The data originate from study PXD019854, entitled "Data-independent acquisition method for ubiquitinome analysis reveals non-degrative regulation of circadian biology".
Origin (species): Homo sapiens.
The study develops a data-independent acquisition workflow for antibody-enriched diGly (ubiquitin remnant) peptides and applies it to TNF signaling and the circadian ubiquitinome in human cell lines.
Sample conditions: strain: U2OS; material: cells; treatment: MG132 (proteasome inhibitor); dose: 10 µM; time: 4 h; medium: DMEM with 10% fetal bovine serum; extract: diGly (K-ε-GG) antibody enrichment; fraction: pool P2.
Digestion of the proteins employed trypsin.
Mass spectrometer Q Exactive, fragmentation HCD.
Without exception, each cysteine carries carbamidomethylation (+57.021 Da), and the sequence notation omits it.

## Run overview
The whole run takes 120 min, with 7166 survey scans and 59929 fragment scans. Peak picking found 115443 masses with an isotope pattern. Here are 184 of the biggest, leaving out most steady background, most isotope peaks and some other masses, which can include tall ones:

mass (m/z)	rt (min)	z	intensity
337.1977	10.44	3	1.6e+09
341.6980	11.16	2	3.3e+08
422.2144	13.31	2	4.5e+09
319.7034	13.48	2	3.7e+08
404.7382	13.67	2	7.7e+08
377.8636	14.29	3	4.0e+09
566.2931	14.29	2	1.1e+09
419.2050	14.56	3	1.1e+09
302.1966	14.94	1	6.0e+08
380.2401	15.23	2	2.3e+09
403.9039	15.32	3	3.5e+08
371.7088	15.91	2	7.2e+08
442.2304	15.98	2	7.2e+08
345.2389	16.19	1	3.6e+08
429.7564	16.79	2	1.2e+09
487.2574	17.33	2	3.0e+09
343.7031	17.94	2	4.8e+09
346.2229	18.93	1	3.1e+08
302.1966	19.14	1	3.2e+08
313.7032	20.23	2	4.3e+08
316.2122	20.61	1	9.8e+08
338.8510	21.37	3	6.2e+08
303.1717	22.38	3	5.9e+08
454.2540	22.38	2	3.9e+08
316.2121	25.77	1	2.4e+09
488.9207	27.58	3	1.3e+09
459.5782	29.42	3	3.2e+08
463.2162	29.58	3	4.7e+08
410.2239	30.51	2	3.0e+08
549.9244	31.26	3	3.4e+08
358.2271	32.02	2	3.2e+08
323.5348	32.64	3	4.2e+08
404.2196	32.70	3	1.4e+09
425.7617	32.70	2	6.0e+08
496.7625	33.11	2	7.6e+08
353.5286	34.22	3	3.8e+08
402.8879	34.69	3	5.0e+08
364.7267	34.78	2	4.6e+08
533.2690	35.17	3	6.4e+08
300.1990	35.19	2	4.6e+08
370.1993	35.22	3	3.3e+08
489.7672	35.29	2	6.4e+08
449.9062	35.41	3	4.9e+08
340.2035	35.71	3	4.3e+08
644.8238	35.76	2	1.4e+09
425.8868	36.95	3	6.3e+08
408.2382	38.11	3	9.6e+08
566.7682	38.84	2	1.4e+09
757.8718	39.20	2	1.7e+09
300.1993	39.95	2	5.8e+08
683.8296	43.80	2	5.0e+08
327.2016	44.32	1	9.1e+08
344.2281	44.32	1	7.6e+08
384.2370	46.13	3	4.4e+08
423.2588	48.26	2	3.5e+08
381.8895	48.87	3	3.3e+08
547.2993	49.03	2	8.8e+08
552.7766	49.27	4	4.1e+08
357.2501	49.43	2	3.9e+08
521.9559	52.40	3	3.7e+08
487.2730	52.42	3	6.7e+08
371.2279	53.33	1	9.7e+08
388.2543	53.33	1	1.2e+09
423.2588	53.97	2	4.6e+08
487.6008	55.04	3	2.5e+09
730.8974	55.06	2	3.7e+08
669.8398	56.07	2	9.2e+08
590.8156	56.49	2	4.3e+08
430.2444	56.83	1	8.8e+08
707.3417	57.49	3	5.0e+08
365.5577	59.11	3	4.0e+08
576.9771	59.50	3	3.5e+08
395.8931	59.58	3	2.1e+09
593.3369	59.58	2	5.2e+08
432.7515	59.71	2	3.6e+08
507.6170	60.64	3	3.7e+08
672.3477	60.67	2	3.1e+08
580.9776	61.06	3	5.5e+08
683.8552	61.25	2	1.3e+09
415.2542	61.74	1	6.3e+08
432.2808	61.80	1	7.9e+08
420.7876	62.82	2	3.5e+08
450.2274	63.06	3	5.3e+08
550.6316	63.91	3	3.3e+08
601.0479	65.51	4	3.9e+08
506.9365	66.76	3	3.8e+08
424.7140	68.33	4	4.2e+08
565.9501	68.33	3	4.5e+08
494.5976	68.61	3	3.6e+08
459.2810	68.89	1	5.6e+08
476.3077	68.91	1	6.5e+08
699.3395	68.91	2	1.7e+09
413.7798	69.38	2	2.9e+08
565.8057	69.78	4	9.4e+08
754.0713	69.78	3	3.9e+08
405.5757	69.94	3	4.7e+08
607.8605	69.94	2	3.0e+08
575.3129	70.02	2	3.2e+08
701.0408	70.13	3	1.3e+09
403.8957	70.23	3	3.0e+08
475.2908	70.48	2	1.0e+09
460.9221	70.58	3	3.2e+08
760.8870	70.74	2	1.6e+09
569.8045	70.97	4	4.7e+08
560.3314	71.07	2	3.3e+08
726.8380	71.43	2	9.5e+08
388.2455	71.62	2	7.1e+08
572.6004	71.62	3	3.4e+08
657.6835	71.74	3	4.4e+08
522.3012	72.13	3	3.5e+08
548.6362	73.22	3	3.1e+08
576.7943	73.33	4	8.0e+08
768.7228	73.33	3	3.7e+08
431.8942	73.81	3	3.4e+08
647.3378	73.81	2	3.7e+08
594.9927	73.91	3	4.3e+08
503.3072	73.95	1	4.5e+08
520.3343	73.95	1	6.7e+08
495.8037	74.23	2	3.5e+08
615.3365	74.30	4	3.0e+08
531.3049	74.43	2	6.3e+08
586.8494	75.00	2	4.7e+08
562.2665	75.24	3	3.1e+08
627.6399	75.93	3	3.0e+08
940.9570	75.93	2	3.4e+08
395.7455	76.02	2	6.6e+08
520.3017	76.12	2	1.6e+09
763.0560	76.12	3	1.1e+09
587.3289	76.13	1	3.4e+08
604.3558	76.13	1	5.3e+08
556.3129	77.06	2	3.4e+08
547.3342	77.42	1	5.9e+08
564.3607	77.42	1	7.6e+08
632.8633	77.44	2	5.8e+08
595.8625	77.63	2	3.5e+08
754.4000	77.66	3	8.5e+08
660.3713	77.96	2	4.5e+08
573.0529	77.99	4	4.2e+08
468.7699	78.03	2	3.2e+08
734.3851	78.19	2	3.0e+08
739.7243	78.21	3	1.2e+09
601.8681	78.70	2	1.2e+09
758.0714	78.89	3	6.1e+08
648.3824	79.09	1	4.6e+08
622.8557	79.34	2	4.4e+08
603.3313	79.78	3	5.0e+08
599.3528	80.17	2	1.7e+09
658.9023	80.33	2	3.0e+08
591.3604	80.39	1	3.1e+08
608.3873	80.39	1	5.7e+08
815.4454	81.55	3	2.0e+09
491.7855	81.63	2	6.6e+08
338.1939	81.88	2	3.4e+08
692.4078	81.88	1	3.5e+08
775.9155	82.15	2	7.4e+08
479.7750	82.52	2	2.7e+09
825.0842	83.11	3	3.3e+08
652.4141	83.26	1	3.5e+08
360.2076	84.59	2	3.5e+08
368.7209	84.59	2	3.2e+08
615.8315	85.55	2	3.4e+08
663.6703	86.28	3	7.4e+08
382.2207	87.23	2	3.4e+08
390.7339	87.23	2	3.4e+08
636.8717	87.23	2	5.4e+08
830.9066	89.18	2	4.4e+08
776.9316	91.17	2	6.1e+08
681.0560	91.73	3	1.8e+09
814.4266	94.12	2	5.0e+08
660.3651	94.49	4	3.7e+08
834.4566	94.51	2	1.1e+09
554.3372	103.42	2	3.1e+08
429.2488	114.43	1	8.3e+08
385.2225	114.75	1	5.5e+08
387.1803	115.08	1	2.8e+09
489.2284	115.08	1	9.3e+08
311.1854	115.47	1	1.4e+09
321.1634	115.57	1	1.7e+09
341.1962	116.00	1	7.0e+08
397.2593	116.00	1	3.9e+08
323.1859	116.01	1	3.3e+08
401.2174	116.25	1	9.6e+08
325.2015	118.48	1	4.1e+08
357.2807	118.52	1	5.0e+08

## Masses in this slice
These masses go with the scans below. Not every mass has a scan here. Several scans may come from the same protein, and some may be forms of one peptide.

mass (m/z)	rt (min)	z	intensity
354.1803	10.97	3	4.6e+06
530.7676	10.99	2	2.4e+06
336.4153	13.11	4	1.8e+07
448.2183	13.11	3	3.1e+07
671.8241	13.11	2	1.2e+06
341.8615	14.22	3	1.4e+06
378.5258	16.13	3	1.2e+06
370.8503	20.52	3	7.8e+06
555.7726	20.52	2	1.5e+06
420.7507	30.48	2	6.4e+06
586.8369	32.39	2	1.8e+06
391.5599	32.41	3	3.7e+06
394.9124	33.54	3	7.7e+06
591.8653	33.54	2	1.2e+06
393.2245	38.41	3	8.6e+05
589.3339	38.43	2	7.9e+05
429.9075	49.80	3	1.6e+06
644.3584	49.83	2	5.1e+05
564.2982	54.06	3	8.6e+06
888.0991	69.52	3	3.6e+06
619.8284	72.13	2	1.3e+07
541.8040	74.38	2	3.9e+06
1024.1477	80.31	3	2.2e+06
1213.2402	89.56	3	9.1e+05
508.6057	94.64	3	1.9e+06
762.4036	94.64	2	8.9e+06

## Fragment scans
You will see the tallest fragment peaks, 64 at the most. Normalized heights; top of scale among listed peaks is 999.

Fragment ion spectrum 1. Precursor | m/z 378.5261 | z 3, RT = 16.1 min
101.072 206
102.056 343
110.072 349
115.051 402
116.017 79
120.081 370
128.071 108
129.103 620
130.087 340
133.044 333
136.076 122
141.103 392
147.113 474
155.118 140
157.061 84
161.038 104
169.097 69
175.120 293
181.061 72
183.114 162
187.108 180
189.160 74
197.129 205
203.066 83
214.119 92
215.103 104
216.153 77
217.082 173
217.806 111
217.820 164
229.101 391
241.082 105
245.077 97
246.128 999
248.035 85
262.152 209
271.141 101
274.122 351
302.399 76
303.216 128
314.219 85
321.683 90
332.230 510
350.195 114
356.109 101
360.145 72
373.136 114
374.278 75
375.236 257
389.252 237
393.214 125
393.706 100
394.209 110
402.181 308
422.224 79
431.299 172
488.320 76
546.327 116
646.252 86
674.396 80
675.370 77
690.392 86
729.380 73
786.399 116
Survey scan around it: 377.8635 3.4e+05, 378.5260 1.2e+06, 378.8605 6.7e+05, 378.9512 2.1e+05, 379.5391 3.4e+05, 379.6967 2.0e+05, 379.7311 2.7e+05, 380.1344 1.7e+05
Best match: CLQEDVK[GG]K, 0.99
Protein: HAUS augmin-like complex subunit 1 (HAUS1, Q96CS2)
Fragment assignments:
ion	m/z
y(1)	147.113
y(2)	389.252
y(3)	488.320
b(2)	274.122
b(3)	402.181
b(5)	646.252
y(1)-18	129.103
y(1)-17	130.087
a(1)	133.044
a(2)	246.128
internal QED	373.136
imm Q	101.072
imm E	102.056

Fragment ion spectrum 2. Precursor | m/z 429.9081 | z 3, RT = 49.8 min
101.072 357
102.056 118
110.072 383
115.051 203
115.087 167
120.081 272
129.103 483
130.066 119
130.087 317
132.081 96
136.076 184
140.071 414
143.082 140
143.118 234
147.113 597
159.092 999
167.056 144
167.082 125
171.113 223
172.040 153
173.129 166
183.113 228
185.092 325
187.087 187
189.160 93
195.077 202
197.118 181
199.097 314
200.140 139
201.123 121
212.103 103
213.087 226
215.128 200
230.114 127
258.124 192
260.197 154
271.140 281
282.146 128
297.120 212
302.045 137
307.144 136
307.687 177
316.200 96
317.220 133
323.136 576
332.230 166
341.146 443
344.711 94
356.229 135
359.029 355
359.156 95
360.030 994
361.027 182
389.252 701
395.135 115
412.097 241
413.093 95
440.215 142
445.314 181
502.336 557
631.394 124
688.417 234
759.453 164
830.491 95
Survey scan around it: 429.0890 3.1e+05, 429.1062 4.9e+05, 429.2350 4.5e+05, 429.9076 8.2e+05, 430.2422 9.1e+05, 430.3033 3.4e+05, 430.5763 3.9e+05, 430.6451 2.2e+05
Best match: ETQVAAWLK[GG]K, 0.99
Protein: HAUS augmin-like complex subunit 1 (HAUS1, Q96CS2)
Fragment assignments:
ion	m/z
y(1)	147.113
y(2)	389.252
y(3)	502.336
y(4)	688.417
y(4)(2+)	344.711
y(5)	759.453
y(6)	830.491
b(3)	359.156
y(1)-18	129.103
y(1)-17	130.087
b(2)-18	213.087
b(3)-18	341.146
b(4)-18	440.215
a(1)	102.056
imm Q	101.072
imm W	159.092

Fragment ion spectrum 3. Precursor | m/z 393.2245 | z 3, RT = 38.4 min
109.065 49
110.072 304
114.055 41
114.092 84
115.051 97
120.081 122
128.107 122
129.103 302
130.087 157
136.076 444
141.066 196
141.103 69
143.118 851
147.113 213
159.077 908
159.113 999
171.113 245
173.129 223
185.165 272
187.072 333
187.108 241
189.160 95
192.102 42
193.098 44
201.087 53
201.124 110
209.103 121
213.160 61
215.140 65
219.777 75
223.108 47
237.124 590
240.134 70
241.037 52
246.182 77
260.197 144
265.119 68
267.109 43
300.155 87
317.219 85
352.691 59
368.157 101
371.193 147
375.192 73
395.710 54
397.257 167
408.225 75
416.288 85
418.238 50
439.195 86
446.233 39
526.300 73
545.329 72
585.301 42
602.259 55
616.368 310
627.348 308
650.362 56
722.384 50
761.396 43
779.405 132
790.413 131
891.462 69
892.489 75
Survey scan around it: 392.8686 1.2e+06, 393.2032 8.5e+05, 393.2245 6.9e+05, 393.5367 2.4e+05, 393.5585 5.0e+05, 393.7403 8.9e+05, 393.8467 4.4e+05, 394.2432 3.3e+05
Best match: SVVLEK[GG]NFK, 0.99
Protein: TBC1 domain family member 4 (TBC1D4, O60343)
Fragment assignments:
ion	m/z
y(1)	147.113
y(3)	408.225
y(4)	650.362
y(5)	779.405
y(6)	892.489
b(2)	187.108
y(1)-18	129.103
y(1)-17	130.087
y(5)-18	761.396
a(2)	159.113
imm F	120.081

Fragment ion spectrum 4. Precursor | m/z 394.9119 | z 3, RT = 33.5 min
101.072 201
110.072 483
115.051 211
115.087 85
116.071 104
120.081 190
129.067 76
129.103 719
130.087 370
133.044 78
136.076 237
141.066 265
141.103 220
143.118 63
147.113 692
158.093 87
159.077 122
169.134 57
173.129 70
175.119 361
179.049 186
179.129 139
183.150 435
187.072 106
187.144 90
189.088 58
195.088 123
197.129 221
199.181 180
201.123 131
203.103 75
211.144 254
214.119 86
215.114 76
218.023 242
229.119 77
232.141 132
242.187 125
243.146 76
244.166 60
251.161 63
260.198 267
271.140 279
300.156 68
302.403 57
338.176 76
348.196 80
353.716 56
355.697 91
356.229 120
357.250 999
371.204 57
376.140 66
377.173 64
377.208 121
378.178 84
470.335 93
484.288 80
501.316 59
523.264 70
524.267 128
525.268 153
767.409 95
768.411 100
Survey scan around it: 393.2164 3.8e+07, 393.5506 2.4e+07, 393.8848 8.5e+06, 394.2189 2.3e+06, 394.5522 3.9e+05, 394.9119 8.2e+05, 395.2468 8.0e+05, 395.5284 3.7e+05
Best match: LK[GG]QQTIPLK, 0.99
Protein: HAUS augmin-like complex subunit 1 (HAUS1, Q96CS2)
Fragment assignments:
ion	m/z
y(1)	147.113
y(2)	260.198
y(3)	357.250
y(3)(2+)	179.129
y(4)	470.335
b(2)	356.229
b(3)	484.288
y(1)-18	129.103
y(1)-17	130.087
y(2)-18	242.187
b(5)-18(2+)	348.196
imm Q	101.072

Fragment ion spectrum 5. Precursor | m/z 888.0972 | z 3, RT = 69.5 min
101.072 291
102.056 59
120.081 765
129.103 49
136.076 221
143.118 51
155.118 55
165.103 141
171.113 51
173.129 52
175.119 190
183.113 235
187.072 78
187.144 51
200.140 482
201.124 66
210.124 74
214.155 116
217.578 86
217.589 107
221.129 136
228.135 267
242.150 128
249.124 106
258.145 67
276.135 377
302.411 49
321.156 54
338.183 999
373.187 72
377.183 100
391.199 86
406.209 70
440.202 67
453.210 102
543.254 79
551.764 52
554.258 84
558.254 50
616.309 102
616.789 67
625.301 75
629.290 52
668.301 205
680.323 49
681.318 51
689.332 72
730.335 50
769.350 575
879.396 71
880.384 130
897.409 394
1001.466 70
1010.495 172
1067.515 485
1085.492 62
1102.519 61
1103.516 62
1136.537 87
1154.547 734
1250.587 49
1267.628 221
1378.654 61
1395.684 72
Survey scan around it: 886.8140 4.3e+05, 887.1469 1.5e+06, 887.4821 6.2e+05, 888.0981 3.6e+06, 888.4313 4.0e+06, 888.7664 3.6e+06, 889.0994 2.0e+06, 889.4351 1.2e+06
Best match: QVYK[GG]GEEATFQISGLQTNTDYR, 0.99
Protein: Fibronectin type III domain-containing protein 3B (FNDC3B, Q53EP0)
Fragment assignments:
ion	m/z
y(1)	175.119
y(2)	338.183
y(3)	453.210
y(4)	554.258
y(5)	668.301
y(6)	769.350
y(7)	897.409
y(8)	1010.495
y(9)	1067.515
y(10)	1154.547
y(11)	1267.628
y(12)	1395.684
b(2)	228.135
b(3)	391.199
y(2)-17	321.156
y(7)-18	879.396
y(7)-17	880.384
y(7)-18(2+)	440.202
b(2)-18	210.124
b(3)-18	373.187
b(4)-17	616.309
b(8)-18	1001.466
b(9)-18	1102.519
b(9)-18(2+)	551.764
b(10)-18(2+)	625.301
b(11)-18(2+)	689.332
a(1)	101.072
a(2)	200.140
internal GL-28	143.118
internal GL	171.113
internal IS-28	173.129
internal IS-18	183.113
internal GE	187.072
internal IS	201.124
internal QI-28	214.155
internal TF-28	221.129
internal QI	242.150
internal TF	249.124
internal ISG	258.145
internal FQ	276.135
internal TFQ	377.183
internal YK[GG]	406.209
internal K[GG]GEE	558.254
imm E	102.056
imm F	120.081
imm Y	136.076
b(9)-18 13C	1103.516

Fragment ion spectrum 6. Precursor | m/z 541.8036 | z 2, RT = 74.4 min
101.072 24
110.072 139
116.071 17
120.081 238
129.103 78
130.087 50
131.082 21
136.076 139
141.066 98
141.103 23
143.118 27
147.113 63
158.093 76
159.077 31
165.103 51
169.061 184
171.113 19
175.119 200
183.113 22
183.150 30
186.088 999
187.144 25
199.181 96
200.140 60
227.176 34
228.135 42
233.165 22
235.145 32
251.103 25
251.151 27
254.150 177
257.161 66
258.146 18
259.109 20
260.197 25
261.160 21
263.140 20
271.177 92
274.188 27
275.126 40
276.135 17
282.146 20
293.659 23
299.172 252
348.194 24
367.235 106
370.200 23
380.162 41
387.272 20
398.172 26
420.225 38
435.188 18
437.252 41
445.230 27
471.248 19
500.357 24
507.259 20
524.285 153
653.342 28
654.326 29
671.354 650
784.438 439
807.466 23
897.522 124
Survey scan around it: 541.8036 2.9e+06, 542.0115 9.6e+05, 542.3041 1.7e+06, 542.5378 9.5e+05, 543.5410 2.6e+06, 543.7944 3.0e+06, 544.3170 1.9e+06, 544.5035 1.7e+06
Best match: ANIIFSYVR, 0.99
Protein: Thioredoxin domain-containing protein 16 (TXNDC16, Q9P2K2)
Fragment assignments:
ion	m/z
y(1)	175.119
y(2)	274.188
y(3)	437.252
y(4)	524.285
y(5)	671.354
y(6)	784.438
y(7)	897.522
b(2)	186.088
b(3)	299.172
y(2)-17	257.161
y(3)-17	420.225
y(4)-17	507.259
y(5)-18	653.342
y(5)-17	654.326
b(2)-17	169.061
b(3)-17	282.146
a(2)	158.093
a(3)	271.177
internal II-28	199.181
internal NI-28	200.140
internal II	227.176
internal NI	228.135
internal IF-28	233.165
internal YV-28	235.145
internal SY	251.103
internal IF	261.160
internal YV	263.140
internal IFS	348.194
internal FSY-18	380.162
internal FSY	398.172
imm F	120.081
imm Y	136.076

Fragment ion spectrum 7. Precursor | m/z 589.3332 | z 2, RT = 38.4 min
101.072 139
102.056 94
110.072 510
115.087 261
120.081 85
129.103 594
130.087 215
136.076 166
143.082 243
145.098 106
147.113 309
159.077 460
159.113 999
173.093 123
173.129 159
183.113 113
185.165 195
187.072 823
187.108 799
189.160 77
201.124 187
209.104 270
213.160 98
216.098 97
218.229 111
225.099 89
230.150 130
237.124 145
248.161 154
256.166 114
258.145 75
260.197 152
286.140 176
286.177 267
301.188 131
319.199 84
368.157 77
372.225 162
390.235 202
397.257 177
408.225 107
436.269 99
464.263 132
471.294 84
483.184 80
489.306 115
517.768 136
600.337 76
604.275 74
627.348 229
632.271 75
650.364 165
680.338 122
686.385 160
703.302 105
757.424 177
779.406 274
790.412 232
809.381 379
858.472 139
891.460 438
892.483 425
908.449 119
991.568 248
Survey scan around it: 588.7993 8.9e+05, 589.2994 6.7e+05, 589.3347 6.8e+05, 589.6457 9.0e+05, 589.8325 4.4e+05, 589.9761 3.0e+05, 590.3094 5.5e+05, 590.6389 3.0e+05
Same neutral mass as scan 3, at another charge and at about the same time. Recurring here: scan 3's b(2), y(1), y(3), y(4), y(5) and y(6).
Best match: SVVLEK[GG]NFK, 0.99
Protein: TBC1 domain family member 4 (TBC1D4, O60343)
Fragment assignments:
ion	m/z
y(1)	147.113
y(3)	408.225
y(4)	650.364
y(5)	779.406
y(6)	892.483
y(7)	991.568
b(2)	187.108
b(3)	286.177
y(1)-18	129.103
y(1)-17	130.087
a(2)	159.113
imm E	102.056
imm F	120.081

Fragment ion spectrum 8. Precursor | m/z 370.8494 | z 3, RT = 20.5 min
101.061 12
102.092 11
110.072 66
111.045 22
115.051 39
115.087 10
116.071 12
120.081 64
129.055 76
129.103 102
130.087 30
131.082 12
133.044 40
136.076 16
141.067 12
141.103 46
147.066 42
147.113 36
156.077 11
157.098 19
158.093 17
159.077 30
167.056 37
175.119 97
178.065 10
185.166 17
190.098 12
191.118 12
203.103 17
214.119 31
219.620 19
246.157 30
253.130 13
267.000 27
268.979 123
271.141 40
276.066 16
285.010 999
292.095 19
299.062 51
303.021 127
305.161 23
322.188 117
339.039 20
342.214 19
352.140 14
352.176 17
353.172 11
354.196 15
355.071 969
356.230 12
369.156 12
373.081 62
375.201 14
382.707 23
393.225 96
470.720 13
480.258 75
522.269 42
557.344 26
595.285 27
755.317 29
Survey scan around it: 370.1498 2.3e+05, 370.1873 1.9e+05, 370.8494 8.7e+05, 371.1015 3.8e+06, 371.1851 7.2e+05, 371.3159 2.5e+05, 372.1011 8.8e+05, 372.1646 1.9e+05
Best match: LK[GG]CDSAFR, 0.90
Protein: Cyclic GMP-AMP synthase (CGAS, Q8N884)
Fragment assignments:
ion	m/z
y(1)	175.119
y(2)	322.188
y(3)	393.225
y(4)	480.258
y(5)	595.285
y(6)	755.317
b(2)	356.230
y(1)-17	158.093
y(2)-17	305.161
y(6)-18(2+)	369.156
imm F	120.081
imm C(cam)	133.044

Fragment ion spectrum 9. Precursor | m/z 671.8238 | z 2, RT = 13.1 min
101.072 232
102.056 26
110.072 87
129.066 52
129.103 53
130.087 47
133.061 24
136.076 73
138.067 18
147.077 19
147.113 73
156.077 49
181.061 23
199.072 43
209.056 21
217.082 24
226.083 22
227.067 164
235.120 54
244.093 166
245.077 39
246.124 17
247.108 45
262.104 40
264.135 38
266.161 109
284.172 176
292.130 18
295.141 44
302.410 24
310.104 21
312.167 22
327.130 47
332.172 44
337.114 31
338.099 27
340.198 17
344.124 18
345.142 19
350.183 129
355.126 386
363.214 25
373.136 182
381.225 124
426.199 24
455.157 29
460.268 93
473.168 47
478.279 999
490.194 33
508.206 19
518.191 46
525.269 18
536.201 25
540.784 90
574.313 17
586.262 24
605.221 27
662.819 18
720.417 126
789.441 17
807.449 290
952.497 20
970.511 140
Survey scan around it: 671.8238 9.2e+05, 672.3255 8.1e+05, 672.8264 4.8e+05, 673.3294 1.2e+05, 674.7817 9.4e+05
Best match: EDQYSK[GG]PPHK, 0.99
Protein: Fibronectin type III domain-containing protein 3B (FNDC3B, Q53EP0)
Fragment assignments:
ion	m/z
y(1)	147.113
y(2)	284.172
y(3)	381.225
y(4)	478.279
y(5)	720.417
y(6)	807.449
y(7)	970.511
b(2)	245.077
b(3)	373.136
b(4)	536.201
y(1)-18	129.103
y(1)-17	130.087
y(2)-18	266.161
y(3)-18	363.214
y(4)-18	460.268
y(6)-18	789.441
y(7)-18	952.497
y(8)-18(2+)	540.784
b(2)-18	227.067
b(3)-18	355.126
b(4)-18	518.191
b(5)-18	605.221
a(1)	102.056
a(2)	217.082
a(3)	345.142
a(4)	508.206
prec-18(2+)	662.819
internal PH	235.120
internal DQ	244.093
internal QY-28	264.135
internal QY	292.130
internal PPH	332.172
internal K[GG]P	340.198
internal K[GG]PPH	574.313
imm Q	101.072
imm H	110.072
imm Y	136.076

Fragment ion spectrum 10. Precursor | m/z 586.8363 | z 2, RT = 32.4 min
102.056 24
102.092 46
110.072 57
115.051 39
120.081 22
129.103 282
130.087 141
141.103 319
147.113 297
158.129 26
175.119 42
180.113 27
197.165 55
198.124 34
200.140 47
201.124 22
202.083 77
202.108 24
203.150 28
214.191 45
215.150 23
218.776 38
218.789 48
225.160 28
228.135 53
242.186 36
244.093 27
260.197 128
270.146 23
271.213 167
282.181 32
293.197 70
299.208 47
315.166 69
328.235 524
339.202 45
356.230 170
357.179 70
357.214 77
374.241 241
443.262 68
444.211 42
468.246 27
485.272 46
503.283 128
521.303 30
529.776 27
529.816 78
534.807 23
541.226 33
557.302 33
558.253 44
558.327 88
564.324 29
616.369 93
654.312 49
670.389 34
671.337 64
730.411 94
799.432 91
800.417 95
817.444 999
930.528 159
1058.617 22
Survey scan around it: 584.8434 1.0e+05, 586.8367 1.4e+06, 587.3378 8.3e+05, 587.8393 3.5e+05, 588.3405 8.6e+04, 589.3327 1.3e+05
Best match: K[GG]ISNLENLK, 0.99
Protein: Leucine-rich repeat-containing protein 49 (LRRC49, Q8IUZ0)
Fragment assignments:
ion	m/z
y(1)	147.113
y(2)	260.197
y(3)	374.241
y(4)	503.283
y(5)	616.369
y(6)	730.411
y(7)	817.444
y(8)	930.528
b(2)	356.230
b(3)	443.262
b(4)	557.302
b(5)	670.389
b(6)	799.432
y(1)-18	129.103
y(1)-17	130.087
y(2)-18	242.186
y(3)-17	357.214
y(4)-18	485.272
y(7)-17	800.417
b(2)-17	339.202
a(1)	215.150
a(2)	328.235
internal NL-28	200.140
internal IS	201.124
internal SN	202.083
internal NL	228.135
internal EN	244.093
internal ISN	315.166
internal NLE	357.179
internal SNLE	444.211
imm E	102.056

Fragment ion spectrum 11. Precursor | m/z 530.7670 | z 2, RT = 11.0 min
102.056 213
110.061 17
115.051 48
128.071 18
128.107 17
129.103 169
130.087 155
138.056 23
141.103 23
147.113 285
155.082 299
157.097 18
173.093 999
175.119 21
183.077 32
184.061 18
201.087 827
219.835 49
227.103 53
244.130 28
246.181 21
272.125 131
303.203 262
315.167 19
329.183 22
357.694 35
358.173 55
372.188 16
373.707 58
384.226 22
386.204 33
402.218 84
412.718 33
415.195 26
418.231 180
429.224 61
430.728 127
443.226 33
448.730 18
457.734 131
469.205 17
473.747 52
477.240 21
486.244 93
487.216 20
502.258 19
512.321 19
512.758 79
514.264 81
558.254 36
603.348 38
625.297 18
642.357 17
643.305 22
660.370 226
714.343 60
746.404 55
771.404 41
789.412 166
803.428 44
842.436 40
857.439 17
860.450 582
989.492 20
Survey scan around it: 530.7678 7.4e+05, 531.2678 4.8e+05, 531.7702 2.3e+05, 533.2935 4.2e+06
Best match: AEAEK[GG]DGVK, 0.99
Protein: Ubiquitin-conjugating enzyme E2 R2 (UBE2R2, Q712K3)
Fragment assignments:
ion	m/z
y(1)	147.113
y(2)	246.181
y(3)	303.203
y(4)	418.231
y(5)	660.370
y(6)	789.412
y(7)	860.450
y(7)(2+)	430.728
y(8)	989.492
b(2)	201.087
b(3)	272.125
b(5)	643.305
y(1)-18	129.103
y(1)-17	130.087
y(5)-18	642.357
y(6)-18	771.404
y(6)-18(2+)	386.204
y(7)-18	842.436
y(8)-18(2+)	486.244
b(2)-18	183.077
b(5)-18	625.297
a(2)	173.093
a(3)	244.130
internal GV	157.097
internal K[GG]D	358.173
internal EK[GG]	372.188
internal K[GG]DG	415.195
internal AEK[GG]	443.226
internal EK[GG]D-18	469.205
internal EK[GG]D	487.216
internal K[GG]DGV	514.264
internal AEK[GG]D	558.254
imm E	102.056

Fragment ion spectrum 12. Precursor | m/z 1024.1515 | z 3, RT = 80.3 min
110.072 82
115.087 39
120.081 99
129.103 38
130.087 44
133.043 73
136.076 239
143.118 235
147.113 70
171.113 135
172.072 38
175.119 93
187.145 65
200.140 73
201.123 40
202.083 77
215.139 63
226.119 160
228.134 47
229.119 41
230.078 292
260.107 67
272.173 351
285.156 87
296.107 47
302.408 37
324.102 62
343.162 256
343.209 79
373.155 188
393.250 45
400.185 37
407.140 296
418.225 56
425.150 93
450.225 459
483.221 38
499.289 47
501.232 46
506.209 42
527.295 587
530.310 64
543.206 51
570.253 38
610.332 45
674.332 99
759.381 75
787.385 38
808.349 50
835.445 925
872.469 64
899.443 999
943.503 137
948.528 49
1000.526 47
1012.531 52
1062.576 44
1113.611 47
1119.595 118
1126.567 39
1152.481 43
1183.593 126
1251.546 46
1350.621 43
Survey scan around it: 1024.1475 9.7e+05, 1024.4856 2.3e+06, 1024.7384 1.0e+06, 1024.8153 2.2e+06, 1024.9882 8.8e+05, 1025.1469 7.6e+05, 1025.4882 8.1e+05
Best match: NDIGTSGYSQEVVCYTLGNIPQM[Oxidation]PSAPR, 0.99
Protein: Fibronectin type III domain-containing protein 3B (FNDC3B, Q53EP0)
Fragment assignments:
ion	m/z
y(1)	175.119
y(2)	272.173
y(3)	343.209
y(5)	527.295
y(6)	674.332
y(8)	899.443
y(8)(2+)	450.225
y(9)	1012.531
y(10)	1126.567
y(11)	1183.593
b(2)	230.078
b(3)	343.162
b(4)	400.185
b(5)	501.232
b(8)	808.349
b(11)	1152.481
b(12)	1251.546
b(13)	1350.621
y(6)-64	610.332
y(8)-64	835.445
y(8)-64(2+)	418.225
y(9)-64	948.528
y(10)-64	1062.576
y(11)-64	1119.595
b(5)-18	483.221
b(6)-18	570.253
a(2)	202.083
internal IG-28	143.118
internal IG	171.113
internal GN	172.072
internal TL-28	187.145
internal NI-28	200.140
internal DI-28	201.123
internal TL	215.139
internal PQ	226.119
internal NI	228.134
internal DI	229.119
internal VC	260.107
internal LGN	285.156
internal CY-28	296.107
internal CY	324.102
internal PQM[Oxidation]	373.155
internal CYT-18	407.140
internal CYT	425.150
imm C(cam)	133.043
imm Y	136.076

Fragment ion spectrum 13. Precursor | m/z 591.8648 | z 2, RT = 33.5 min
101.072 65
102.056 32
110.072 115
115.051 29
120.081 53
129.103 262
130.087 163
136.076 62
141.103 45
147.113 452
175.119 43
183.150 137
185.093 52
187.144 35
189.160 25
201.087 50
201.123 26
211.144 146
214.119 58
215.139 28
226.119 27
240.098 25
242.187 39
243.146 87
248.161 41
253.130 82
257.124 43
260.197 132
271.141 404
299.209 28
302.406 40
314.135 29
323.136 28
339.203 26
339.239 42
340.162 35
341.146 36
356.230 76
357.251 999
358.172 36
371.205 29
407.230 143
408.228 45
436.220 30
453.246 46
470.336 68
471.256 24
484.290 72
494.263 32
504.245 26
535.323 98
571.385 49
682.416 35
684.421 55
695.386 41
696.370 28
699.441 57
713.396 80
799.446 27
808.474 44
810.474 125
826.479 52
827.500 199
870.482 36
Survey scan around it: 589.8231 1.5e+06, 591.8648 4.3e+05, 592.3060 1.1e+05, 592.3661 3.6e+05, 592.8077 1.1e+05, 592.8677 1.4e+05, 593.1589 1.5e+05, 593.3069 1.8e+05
The same neutral mass as scan 4, at another charge and at about the same time. Recurring here: that scan's b(2), b(3), y(1), y(2), y(3) and y(4).
Best match: LK[GG]QQTIPLK, 0.99
Protein: HAUS augmin-like complex subunit 1 (HAUS1, Q96CS2)
Fragment assignments:
ion	m/z
y(1)	147.113
y(2)	260.197
y(3)	357.251
y(4)	470.336
y(5)	571.385
y(6)	699.441
y(7)	827.500
y(8)(2+)	535.323
b(2)	356.230
b(3)	484.290
b(5)	713.396
b(6)	826.479
y(1)-18	129.103
y(1)-17	130.087
y(2)-18	242.187
y(3)-18	339.239
y(6)-17	682.416
y(7)-17	810.474
b(2)-17	339.203
b(5)-18	695.386
b(5)-17	696.370
b(6)-18	808.474
internal IP-28	183.150
internal TI-28	187.144
internal IP	211.144
internal TI	215.139
internal QQ	257.124
internal QQT-18	340.162
internal QQT	358.172
internal K[GG]Q	371.205
internal QQTI	471.256
imm Q	101.072

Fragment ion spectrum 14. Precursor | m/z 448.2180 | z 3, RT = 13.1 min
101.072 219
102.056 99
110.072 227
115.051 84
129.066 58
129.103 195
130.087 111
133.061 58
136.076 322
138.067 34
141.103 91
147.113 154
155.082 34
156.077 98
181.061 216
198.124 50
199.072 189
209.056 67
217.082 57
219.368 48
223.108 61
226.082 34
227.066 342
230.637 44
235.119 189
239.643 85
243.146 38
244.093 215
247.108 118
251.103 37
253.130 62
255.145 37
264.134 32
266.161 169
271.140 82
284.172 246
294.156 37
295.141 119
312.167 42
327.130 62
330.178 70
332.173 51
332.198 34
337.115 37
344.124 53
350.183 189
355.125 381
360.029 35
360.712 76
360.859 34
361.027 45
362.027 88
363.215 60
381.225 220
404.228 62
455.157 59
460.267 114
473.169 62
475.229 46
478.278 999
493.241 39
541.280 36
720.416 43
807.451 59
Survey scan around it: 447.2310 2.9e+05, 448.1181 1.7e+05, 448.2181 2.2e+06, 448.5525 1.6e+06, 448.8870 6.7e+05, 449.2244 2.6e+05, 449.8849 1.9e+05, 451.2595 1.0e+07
The same neutral mass as scan 9, at another charge and at about the same time. The peaks in common include scan 9's y(1), y(2), y(3), y(4), y(5) and y(6).
Best match: EDQYSK[GG]PPHK, 0.99
Protein: Fibronectin type III domain-containing protein 3B (FNDC3B, Q53EP0)
Fragment assignments:
ion	m/z
y(1)	147.113
y(2)	284.172
y(3)	381.225
y(4)	478.278
y(4)(2+)	239.643
y(5)	720.416
y(5)(2+)	360.712
y(6)	807.451
y(6)(2+)	404.228
y(1)-18	129.103
y(1)-17	130.087
y(2)-18	266.161
y(3)-18	363.215
y(4)-18	460.267
y(8)-17(2+)	541.280
b(2)-18	227.066
b(3)-18	355.125
a(1)	102.056
a(2)	217.082
internal YS-28	223.108
internal PH	235.119
internal DQ	244.093
internal YS	251.103
internal SK[GG]-18	312.167
internal SK[GG]	330.178
internal PPH	332.173
internal YSK[GG]-18	475.229
internal YSK[GG]	493.241
imm Q	101.072
imm H	110.072
imm Y	136.076

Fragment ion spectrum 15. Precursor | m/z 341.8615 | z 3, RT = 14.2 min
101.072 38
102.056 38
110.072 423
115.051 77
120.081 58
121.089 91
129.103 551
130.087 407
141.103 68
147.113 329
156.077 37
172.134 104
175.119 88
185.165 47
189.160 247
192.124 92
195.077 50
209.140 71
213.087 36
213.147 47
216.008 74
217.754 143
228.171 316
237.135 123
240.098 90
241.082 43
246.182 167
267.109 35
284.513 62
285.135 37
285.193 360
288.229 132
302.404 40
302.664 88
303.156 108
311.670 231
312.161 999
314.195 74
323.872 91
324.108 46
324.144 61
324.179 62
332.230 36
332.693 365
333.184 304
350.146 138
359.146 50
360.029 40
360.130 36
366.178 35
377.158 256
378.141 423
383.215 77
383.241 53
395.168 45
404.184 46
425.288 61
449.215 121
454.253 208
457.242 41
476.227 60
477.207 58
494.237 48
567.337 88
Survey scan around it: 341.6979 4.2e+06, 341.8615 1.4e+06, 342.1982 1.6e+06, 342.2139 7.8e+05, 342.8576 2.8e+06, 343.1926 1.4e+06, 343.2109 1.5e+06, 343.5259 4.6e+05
Best match: DK[GG]VLAAHR, 0.55
Protein: Lon protease homolog 2, peroxisomal (LONP2, Q86WA8), if the peptide is right
Fragment assignments:
ion	m/z
y(1)	175.119
y(3)	383.215
y(4)	454.253
y(5)	567.337
b(3)	457.242
imm H	110.072

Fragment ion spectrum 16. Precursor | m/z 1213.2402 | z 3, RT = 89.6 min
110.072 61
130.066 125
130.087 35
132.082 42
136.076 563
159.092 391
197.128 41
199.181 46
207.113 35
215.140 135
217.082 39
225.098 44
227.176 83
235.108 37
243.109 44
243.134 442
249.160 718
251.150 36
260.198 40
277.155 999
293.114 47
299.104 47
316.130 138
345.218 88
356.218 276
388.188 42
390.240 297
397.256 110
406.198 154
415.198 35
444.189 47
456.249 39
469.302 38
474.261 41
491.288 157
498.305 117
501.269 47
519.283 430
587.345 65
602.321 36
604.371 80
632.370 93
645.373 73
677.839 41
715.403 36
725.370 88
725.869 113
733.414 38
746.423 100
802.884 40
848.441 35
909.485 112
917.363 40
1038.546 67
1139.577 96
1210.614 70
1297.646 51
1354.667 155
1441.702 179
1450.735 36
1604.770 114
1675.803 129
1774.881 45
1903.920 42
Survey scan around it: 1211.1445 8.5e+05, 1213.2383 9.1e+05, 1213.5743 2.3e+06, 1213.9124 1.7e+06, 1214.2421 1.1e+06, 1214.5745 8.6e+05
Best match: YLLEITDGNSEANQWEVAYSGSATEYTFTHLK, 0.99
Protein: Fibronectin type III domain-containing protein 3B (FNDC3B, Q53EP0)
Fragment assignments:
ion	m/z
y(2)	260.198
y(3)	397.256
y(4)	498.305
y(5)	645.373
y(6)	746.423
y(7)	909.485
y(9)	1139.577
y(10)	1210.614
y(11)	1297.646
y(12)	1354.667
y(12)(2+)	677.839
y(13)	1441.702
y(14)	1604.770
y(14)(2+)	802.884
y(15)	1675.803
y(16)	1774.881
y(17)	1903.920
b(2)	277.155
b(3)	390.240
b(4)	519.283
b(5)	632.370
b(6)	733.414
b(7)	848.441
y(1)-17	130.087
b(4)-18	501.269
b(6)-18	715.403
a(2)	249.160
a(4)	491.288
a(5)	604.371
internal IT-18	197.128
internal LL-28	199.181
internal AY-28	207.113
internal IT	215.140
internal TD	217.082
internal LL	227.176
internal AY	235.108
internal NQ	243.109
internal LE	243.134
internal HL	251.150
internal EY	293.114
internal WE	316.130
internal LLE	356.218
internal WEV	415.198
internal QWE	444.189
internal LLEI	469.302
imm H	110.072
imm Y	136.076
imm W	159.092

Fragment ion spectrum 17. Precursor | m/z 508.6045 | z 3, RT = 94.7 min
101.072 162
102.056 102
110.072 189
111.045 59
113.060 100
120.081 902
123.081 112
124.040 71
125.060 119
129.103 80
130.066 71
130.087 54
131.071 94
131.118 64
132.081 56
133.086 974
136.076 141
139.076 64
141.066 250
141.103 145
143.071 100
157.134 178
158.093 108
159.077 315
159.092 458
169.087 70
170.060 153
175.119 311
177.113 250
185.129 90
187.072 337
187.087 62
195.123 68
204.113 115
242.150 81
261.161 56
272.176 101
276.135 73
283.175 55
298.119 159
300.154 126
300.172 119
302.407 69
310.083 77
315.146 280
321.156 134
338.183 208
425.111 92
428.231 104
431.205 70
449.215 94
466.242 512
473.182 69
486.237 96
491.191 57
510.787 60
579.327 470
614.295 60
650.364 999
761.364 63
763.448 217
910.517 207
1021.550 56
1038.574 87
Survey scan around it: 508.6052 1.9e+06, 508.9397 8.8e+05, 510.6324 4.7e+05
Best match: GEIWQFLALQYR, 0.99
Protein: TBC1 domain family member 4 (TBC1D4, O60343)
Fragment assignments:
ion	m/z
y(1)	175.119
y(2)	338.183
y(3)	466.242
y(4)	579.327
y(5)	650.364
y(6)	763.448
y(7)	910.517
y(8)	1038.574
b(2)	187.072
b(3)	300.154
b(4)	486.237
b(5)	614.295
b(6)	761.364
y(1)-17	158.093
y(2)-17	321.156
y(3)-17	449.215
y(8)-17	1021.550
a(2)	159.077
internal LA-28	157.134
internal LA	185.129
internal LQ	242.150
internal FL	261.161
internal IW-28	272.176
internal QF	276.135
internal IW	300.172
internal WQ	315.146
internal IWQ	428.231
imm Q	101.072
imm E	102.056
imm F	120.081
imm Y	136.076
imm W	159.092

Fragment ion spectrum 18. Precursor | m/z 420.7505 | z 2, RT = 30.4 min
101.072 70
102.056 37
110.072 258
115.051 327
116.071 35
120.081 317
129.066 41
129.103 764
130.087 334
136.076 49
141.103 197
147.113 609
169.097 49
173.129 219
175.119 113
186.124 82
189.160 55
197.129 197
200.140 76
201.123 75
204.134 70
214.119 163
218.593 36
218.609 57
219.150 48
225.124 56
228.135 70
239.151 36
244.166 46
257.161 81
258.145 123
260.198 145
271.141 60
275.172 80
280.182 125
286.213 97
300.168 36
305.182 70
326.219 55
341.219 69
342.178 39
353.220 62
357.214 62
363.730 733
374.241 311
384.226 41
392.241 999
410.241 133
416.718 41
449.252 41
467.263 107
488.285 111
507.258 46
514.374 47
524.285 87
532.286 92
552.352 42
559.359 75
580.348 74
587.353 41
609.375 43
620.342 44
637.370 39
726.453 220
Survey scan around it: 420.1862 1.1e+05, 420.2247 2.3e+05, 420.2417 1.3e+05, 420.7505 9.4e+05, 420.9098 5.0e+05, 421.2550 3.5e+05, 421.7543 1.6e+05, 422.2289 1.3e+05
Best match: [Gln->pyro-Glu]-QLKNNLK, 0.99
Protein: Lon protease homolog 2, peroxisomal (LONP2, Q86WA8)
Fragment assignments:
ion	m/z
y(1)	147.113
y(2)	260.198
y(3)	374.241
y(4)	488.285
b(2)	225.124
b(3)	353.220
b(4)	467.263
y(1)-18	129.103
y(1)-17	130.087
y(3)-17	357.214
b(4)-18	449.252
a(2)	197.129
internal NNL	342.178
imm Q	101.072

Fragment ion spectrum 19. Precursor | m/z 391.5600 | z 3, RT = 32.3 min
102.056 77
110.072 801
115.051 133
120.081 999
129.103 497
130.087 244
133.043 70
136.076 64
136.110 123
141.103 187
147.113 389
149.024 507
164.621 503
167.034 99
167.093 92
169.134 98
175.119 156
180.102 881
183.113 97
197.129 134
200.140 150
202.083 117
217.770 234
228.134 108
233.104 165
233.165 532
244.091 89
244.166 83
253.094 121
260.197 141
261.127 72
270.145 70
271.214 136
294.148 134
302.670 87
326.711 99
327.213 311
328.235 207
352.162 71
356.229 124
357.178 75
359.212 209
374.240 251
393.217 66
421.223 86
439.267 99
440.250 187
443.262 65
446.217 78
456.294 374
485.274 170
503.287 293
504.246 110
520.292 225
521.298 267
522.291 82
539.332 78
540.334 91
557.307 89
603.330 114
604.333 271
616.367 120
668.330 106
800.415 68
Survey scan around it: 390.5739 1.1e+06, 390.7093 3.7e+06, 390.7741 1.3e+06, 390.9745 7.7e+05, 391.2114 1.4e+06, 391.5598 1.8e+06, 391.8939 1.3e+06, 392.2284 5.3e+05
The same neutral mass as scan 10, at another charge and at about the same time. The peaks in common include scan 10's b(2), b(3), b(4), y(1), y(2), y(3), y(4) and y(5).
Best match: K[GG]ISNLENLK, 0.99
Protein: Leucine-rich repeat-containing protein 49 (LRRC49, Q8IUZ0)
Fragment assignments:
ion	m/z
y(1)	147.113
y(2)	260.197
y(3)	374.240
y(4)	503.287
y(5)	616.367
b(2)	356.229
b(3)	443.262
b(4)	557.307
y(1)-18	129.103
y(1)-17	130.087
y(4)-18	485.274
y(7)-17	800.415
a(2)	328.235
imm E	102.056

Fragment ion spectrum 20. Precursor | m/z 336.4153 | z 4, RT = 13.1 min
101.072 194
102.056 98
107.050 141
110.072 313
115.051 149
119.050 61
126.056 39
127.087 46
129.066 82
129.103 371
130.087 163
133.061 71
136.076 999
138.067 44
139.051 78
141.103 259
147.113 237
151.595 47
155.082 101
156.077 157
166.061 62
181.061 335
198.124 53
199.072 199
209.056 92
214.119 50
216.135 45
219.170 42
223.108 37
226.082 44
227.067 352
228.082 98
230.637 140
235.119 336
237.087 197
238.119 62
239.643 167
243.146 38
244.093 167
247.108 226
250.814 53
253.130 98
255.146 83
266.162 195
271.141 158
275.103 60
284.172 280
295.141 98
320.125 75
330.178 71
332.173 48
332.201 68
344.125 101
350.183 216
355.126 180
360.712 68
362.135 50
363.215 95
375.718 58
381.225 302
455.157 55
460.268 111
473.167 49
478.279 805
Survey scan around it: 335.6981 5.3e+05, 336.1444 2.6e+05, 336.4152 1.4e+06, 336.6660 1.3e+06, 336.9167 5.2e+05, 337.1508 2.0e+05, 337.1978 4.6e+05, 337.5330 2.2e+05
Same neutral mass as scan 14, at another charge and at about the same time. The peaks in common include scan 14's y(1), y(2), y(3), y(4), y(4)(2+) and y(5)(2+).
Best match: EDQYSK[GG]PPHK, 0.99
Protein: Fibronectin type III domain-containing protein 3B (FNDC3B, Q53EP0)
Fragment assignments:
ion	m/z
y(1)	147.113
y(2)	284.172
y(3)	381.225
y(4)	478.279
y(4)(2+)	239.643
y(5)(2+)	360.712
y(1)-18	129.103
y(1)-17	130.087
y(2)-18	266.162
y(3)-18	363.215
y(4)-18	460.268
b(2)-18	227.067
b(3)-18	355.126
a(1)	102.056
internal PH	235.119
internal DQ	244.093
internal SK[GG]	330.178
internal PPH	332.173
imm Q	101.072
imm H	110.072
imm Y	136.076

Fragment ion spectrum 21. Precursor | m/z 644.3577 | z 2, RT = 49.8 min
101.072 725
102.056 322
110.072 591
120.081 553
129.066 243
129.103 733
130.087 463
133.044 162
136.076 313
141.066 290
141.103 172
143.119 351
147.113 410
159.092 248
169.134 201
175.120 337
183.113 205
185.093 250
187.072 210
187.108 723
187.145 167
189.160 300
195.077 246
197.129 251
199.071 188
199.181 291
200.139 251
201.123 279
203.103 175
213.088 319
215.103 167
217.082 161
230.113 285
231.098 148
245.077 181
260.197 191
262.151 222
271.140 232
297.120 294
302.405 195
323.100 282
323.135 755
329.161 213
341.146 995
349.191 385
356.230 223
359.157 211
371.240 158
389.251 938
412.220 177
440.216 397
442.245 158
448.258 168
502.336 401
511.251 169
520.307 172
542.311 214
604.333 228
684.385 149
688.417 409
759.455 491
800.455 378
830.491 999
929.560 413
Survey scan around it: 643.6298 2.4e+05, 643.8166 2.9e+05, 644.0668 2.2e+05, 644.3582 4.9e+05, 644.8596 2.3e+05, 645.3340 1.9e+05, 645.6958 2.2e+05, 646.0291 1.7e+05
The same neutral mass as scan 2, in a different charge state and at about the same time. Recurring here: that scan's b(3), y(1), y(2), y(3), y(4), y(5) and y(6).
Best match: ETQVAAWLK[GG]K, 0.99
Protein: HAUS augmin-like complex subunit 1 (HAUS1, Q96CS2)
Fragment assignments:
ion	m/z
y(1)	147.113
y(2)	389.251
y(3)	502.336
y(4)	688.417
y(5)	759.455
y(6)	830.491
y(7)	929.560
b(2)	231.098
b(3)	359.157
y(1)-18	129.103
y(1)-17	130.087
y(2)-18	371.240
b(2)-18	213.088
b(3)-18	341.146
b(4)-18	440.216
b(5)-18	511.251
a(1)	102.056
a(2)	203.103
internal AAW	329.161
internal AAWL	442.245
internal WLK[GG]	542.311
imm Q	101.072
imm W	159.092

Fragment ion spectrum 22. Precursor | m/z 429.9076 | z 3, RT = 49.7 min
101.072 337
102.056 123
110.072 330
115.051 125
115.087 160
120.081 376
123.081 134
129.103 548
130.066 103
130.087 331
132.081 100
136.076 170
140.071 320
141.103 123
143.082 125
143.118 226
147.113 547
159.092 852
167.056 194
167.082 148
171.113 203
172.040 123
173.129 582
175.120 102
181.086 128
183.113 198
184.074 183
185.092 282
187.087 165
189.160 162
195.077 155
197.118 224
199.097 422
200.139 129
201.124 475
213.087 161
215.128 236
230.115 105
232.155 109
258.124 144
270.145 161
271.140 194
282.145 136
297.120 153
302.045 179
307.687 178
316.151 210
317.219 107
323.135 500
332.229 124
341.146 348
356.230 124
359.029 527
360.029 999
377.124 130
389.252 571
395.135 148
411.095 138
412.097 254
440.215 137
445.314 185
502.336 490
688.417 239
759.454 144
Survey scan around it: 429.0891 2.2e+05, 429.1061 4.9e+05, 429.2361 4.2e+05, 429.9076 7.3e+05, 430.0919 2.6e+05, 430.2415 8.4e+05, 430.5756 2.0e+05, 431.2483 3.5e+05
Same neutral mass as scan 21, in a different charge state and at about the same time. The peaks in common include that scan's y(1), y(2), y(3), y(4) and y(5).
Best match: ETQVAAWLK[GG]K, 0.99
Protein: HAUS augmin-like complex subunit 1 (HAUS1, Q96CS2)
Fragment assignments:
ion	m/z
y(1)	147.113
y(2)	389.252
y(3)	502.336
y(4)	688.417
y(5)	759.454
y(1)-18	129.103
y(1)-17	130.087
b(2)-18	213.087
b(3)-18	341.146
b(4)-18	440.215
a(1)	102.056
imm Q	101.072
imm W	159.092

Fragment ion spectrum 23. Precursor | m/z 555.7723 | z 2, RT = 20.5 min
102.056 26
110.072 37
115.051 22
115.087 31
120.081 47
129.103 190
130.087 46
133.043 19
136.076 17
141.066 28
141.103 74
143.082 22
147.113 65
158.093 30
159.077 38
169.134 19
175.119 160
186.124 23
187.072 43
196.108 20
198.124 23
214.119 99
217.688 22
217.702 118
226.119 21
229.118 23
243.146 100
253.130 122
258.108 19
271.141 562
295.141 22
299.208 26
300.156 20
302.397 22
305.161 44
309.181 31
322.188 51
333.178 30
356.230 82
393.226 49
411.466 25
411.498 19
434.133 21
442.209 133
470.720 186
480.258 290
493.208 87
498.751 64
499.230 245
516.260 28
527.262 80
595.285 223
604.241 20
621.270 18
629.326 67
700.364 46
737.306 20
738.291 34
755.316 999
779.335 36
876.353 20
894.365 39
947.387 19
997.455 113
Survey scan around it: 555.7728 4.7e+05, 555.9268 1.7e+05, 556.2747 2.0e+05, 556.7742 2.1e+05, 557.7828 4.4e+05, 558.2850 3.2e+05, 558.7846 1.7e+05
The same neutral mass as scan 8, at another charge and at about the same time. Recurring here: that scan's b(2), y(1), y(2), y(3), y(4), y(5) and y(6).
Best match: LK[GG]CDSAFR, 0.99
Protein: Cyclic GMP-AMP synthase (CGAS, Q8N884)
Fragment assignments:
ion	m/z
y(1)	175.119
y(2)	322.188
y(3)	393.226
y(4)	480.258
y(5)	595.285
y(6)	755.316
y(7)	997.455
y(7)(2+)	499.230
b(2)	356.230
b(3)	516.260
y(1)-17	158.093
y(2)-17	305.161
y(6)-18	737.306
y(6)-17	738.291
internal SA-18	141.066
internal SA	159.077
internal CDSA	434.133
imm F	120.081
imm C(cam)	133.043

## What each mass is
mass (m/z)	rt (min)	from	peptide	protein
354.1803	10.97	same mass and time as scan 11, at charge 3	AEAEK[GG]DGVK	UBE2R2
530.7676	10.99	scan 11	AEAEK[GG]DGVK	UBE2R2
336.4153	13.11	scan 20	EDQYSK[GG]PPHK	FNDC3B
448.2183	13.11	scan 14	EDQYSK[GG]PPHK	FNDC3B
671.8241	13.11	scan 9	EDQYSK[GG]PPHK	FNDC3B
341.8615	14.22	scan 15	DK[GG]VLAAHR (uncertain)	LONP2, if the peptide is right
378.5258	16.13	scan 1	CLQEDVK[GG]K	HAUS1
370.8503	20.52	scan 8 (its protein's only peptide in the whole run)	LK[GG]CDSAFR	CGAS (rests on one peptide)
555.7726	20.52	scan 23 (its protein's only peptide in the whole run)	LK[GG]CDSAFR	CGAS (rests on one peptide)
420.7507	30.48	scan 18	[Gln->pyro-Glu]-QLKNNLK	LONP2
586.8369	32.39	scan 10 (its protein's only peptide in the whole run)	K[GG]ISNLENLK	LRRC49 (rests on one peptide)
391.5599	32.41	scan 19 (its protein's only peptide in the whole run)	K[GG]ISNLENLK	LRRC49 (rests on one peptide)
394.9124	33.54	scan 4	LK[GG]QQTIPLK	HAUS1
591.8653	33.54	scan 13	LK[GG]QQTIPLK	HAUS1
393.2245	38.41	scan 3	SVVLEK[GG]NFK	TBC1D4
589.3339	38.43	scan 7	SVVLEK[GG]NFK	TBC1D4
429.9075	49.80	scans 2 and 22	ETQVAAWLK[GG]K	HAUS1
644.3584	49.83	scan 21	ETQVAAWLK[GG]K	HAUS1
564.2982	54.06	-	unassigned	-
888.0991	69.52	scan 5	QVYK[GG]GEEATFQISGLQTNTDYR	FNDC3B
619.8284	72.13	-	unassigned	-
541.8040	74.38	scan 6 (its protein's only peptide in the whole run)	ANIIFSYVR	TXNDC16 (rests on one peptide)
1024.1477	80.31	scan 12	NDIGTSGYSQEVVCYTLGNIPQM[Oxidation]PSAPR	FNDC3B
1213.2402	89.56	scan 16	YLLEITDGNSEANQWEVAYSGSATEYTFTHLK	FNDC3B
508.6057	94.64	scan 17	GEIWQFLALQYR	TBC1D4
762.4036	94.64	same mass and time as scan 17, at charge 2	GEIWQFLALQYR	TBC1D4

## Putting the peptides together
- Scans 1, 2, 4, 13, 21 and 22: 3 peptides of HAUS augmin-like complex subunit 1 (HAUS1, Q96CS2). These scans cover residues 8-17, 156-163 and 227-235 of its 278 residues.
- Scans 3, 7 and 17: 2 peptides of TBC1 domain family member 4 (TBC1D4, O60343). These scans cover residues 375-383 and 925-936 of its 1298 residues.
- Scans 5, 9, 12, 14, 16 and 20: 4 peptides of Fibronectin type III domain-containing protein 3B (FNDC3B, Q53EP0). These scans cover residues 184-193, 455-482, 607-638 and 1101-1122 of its 1204 residues.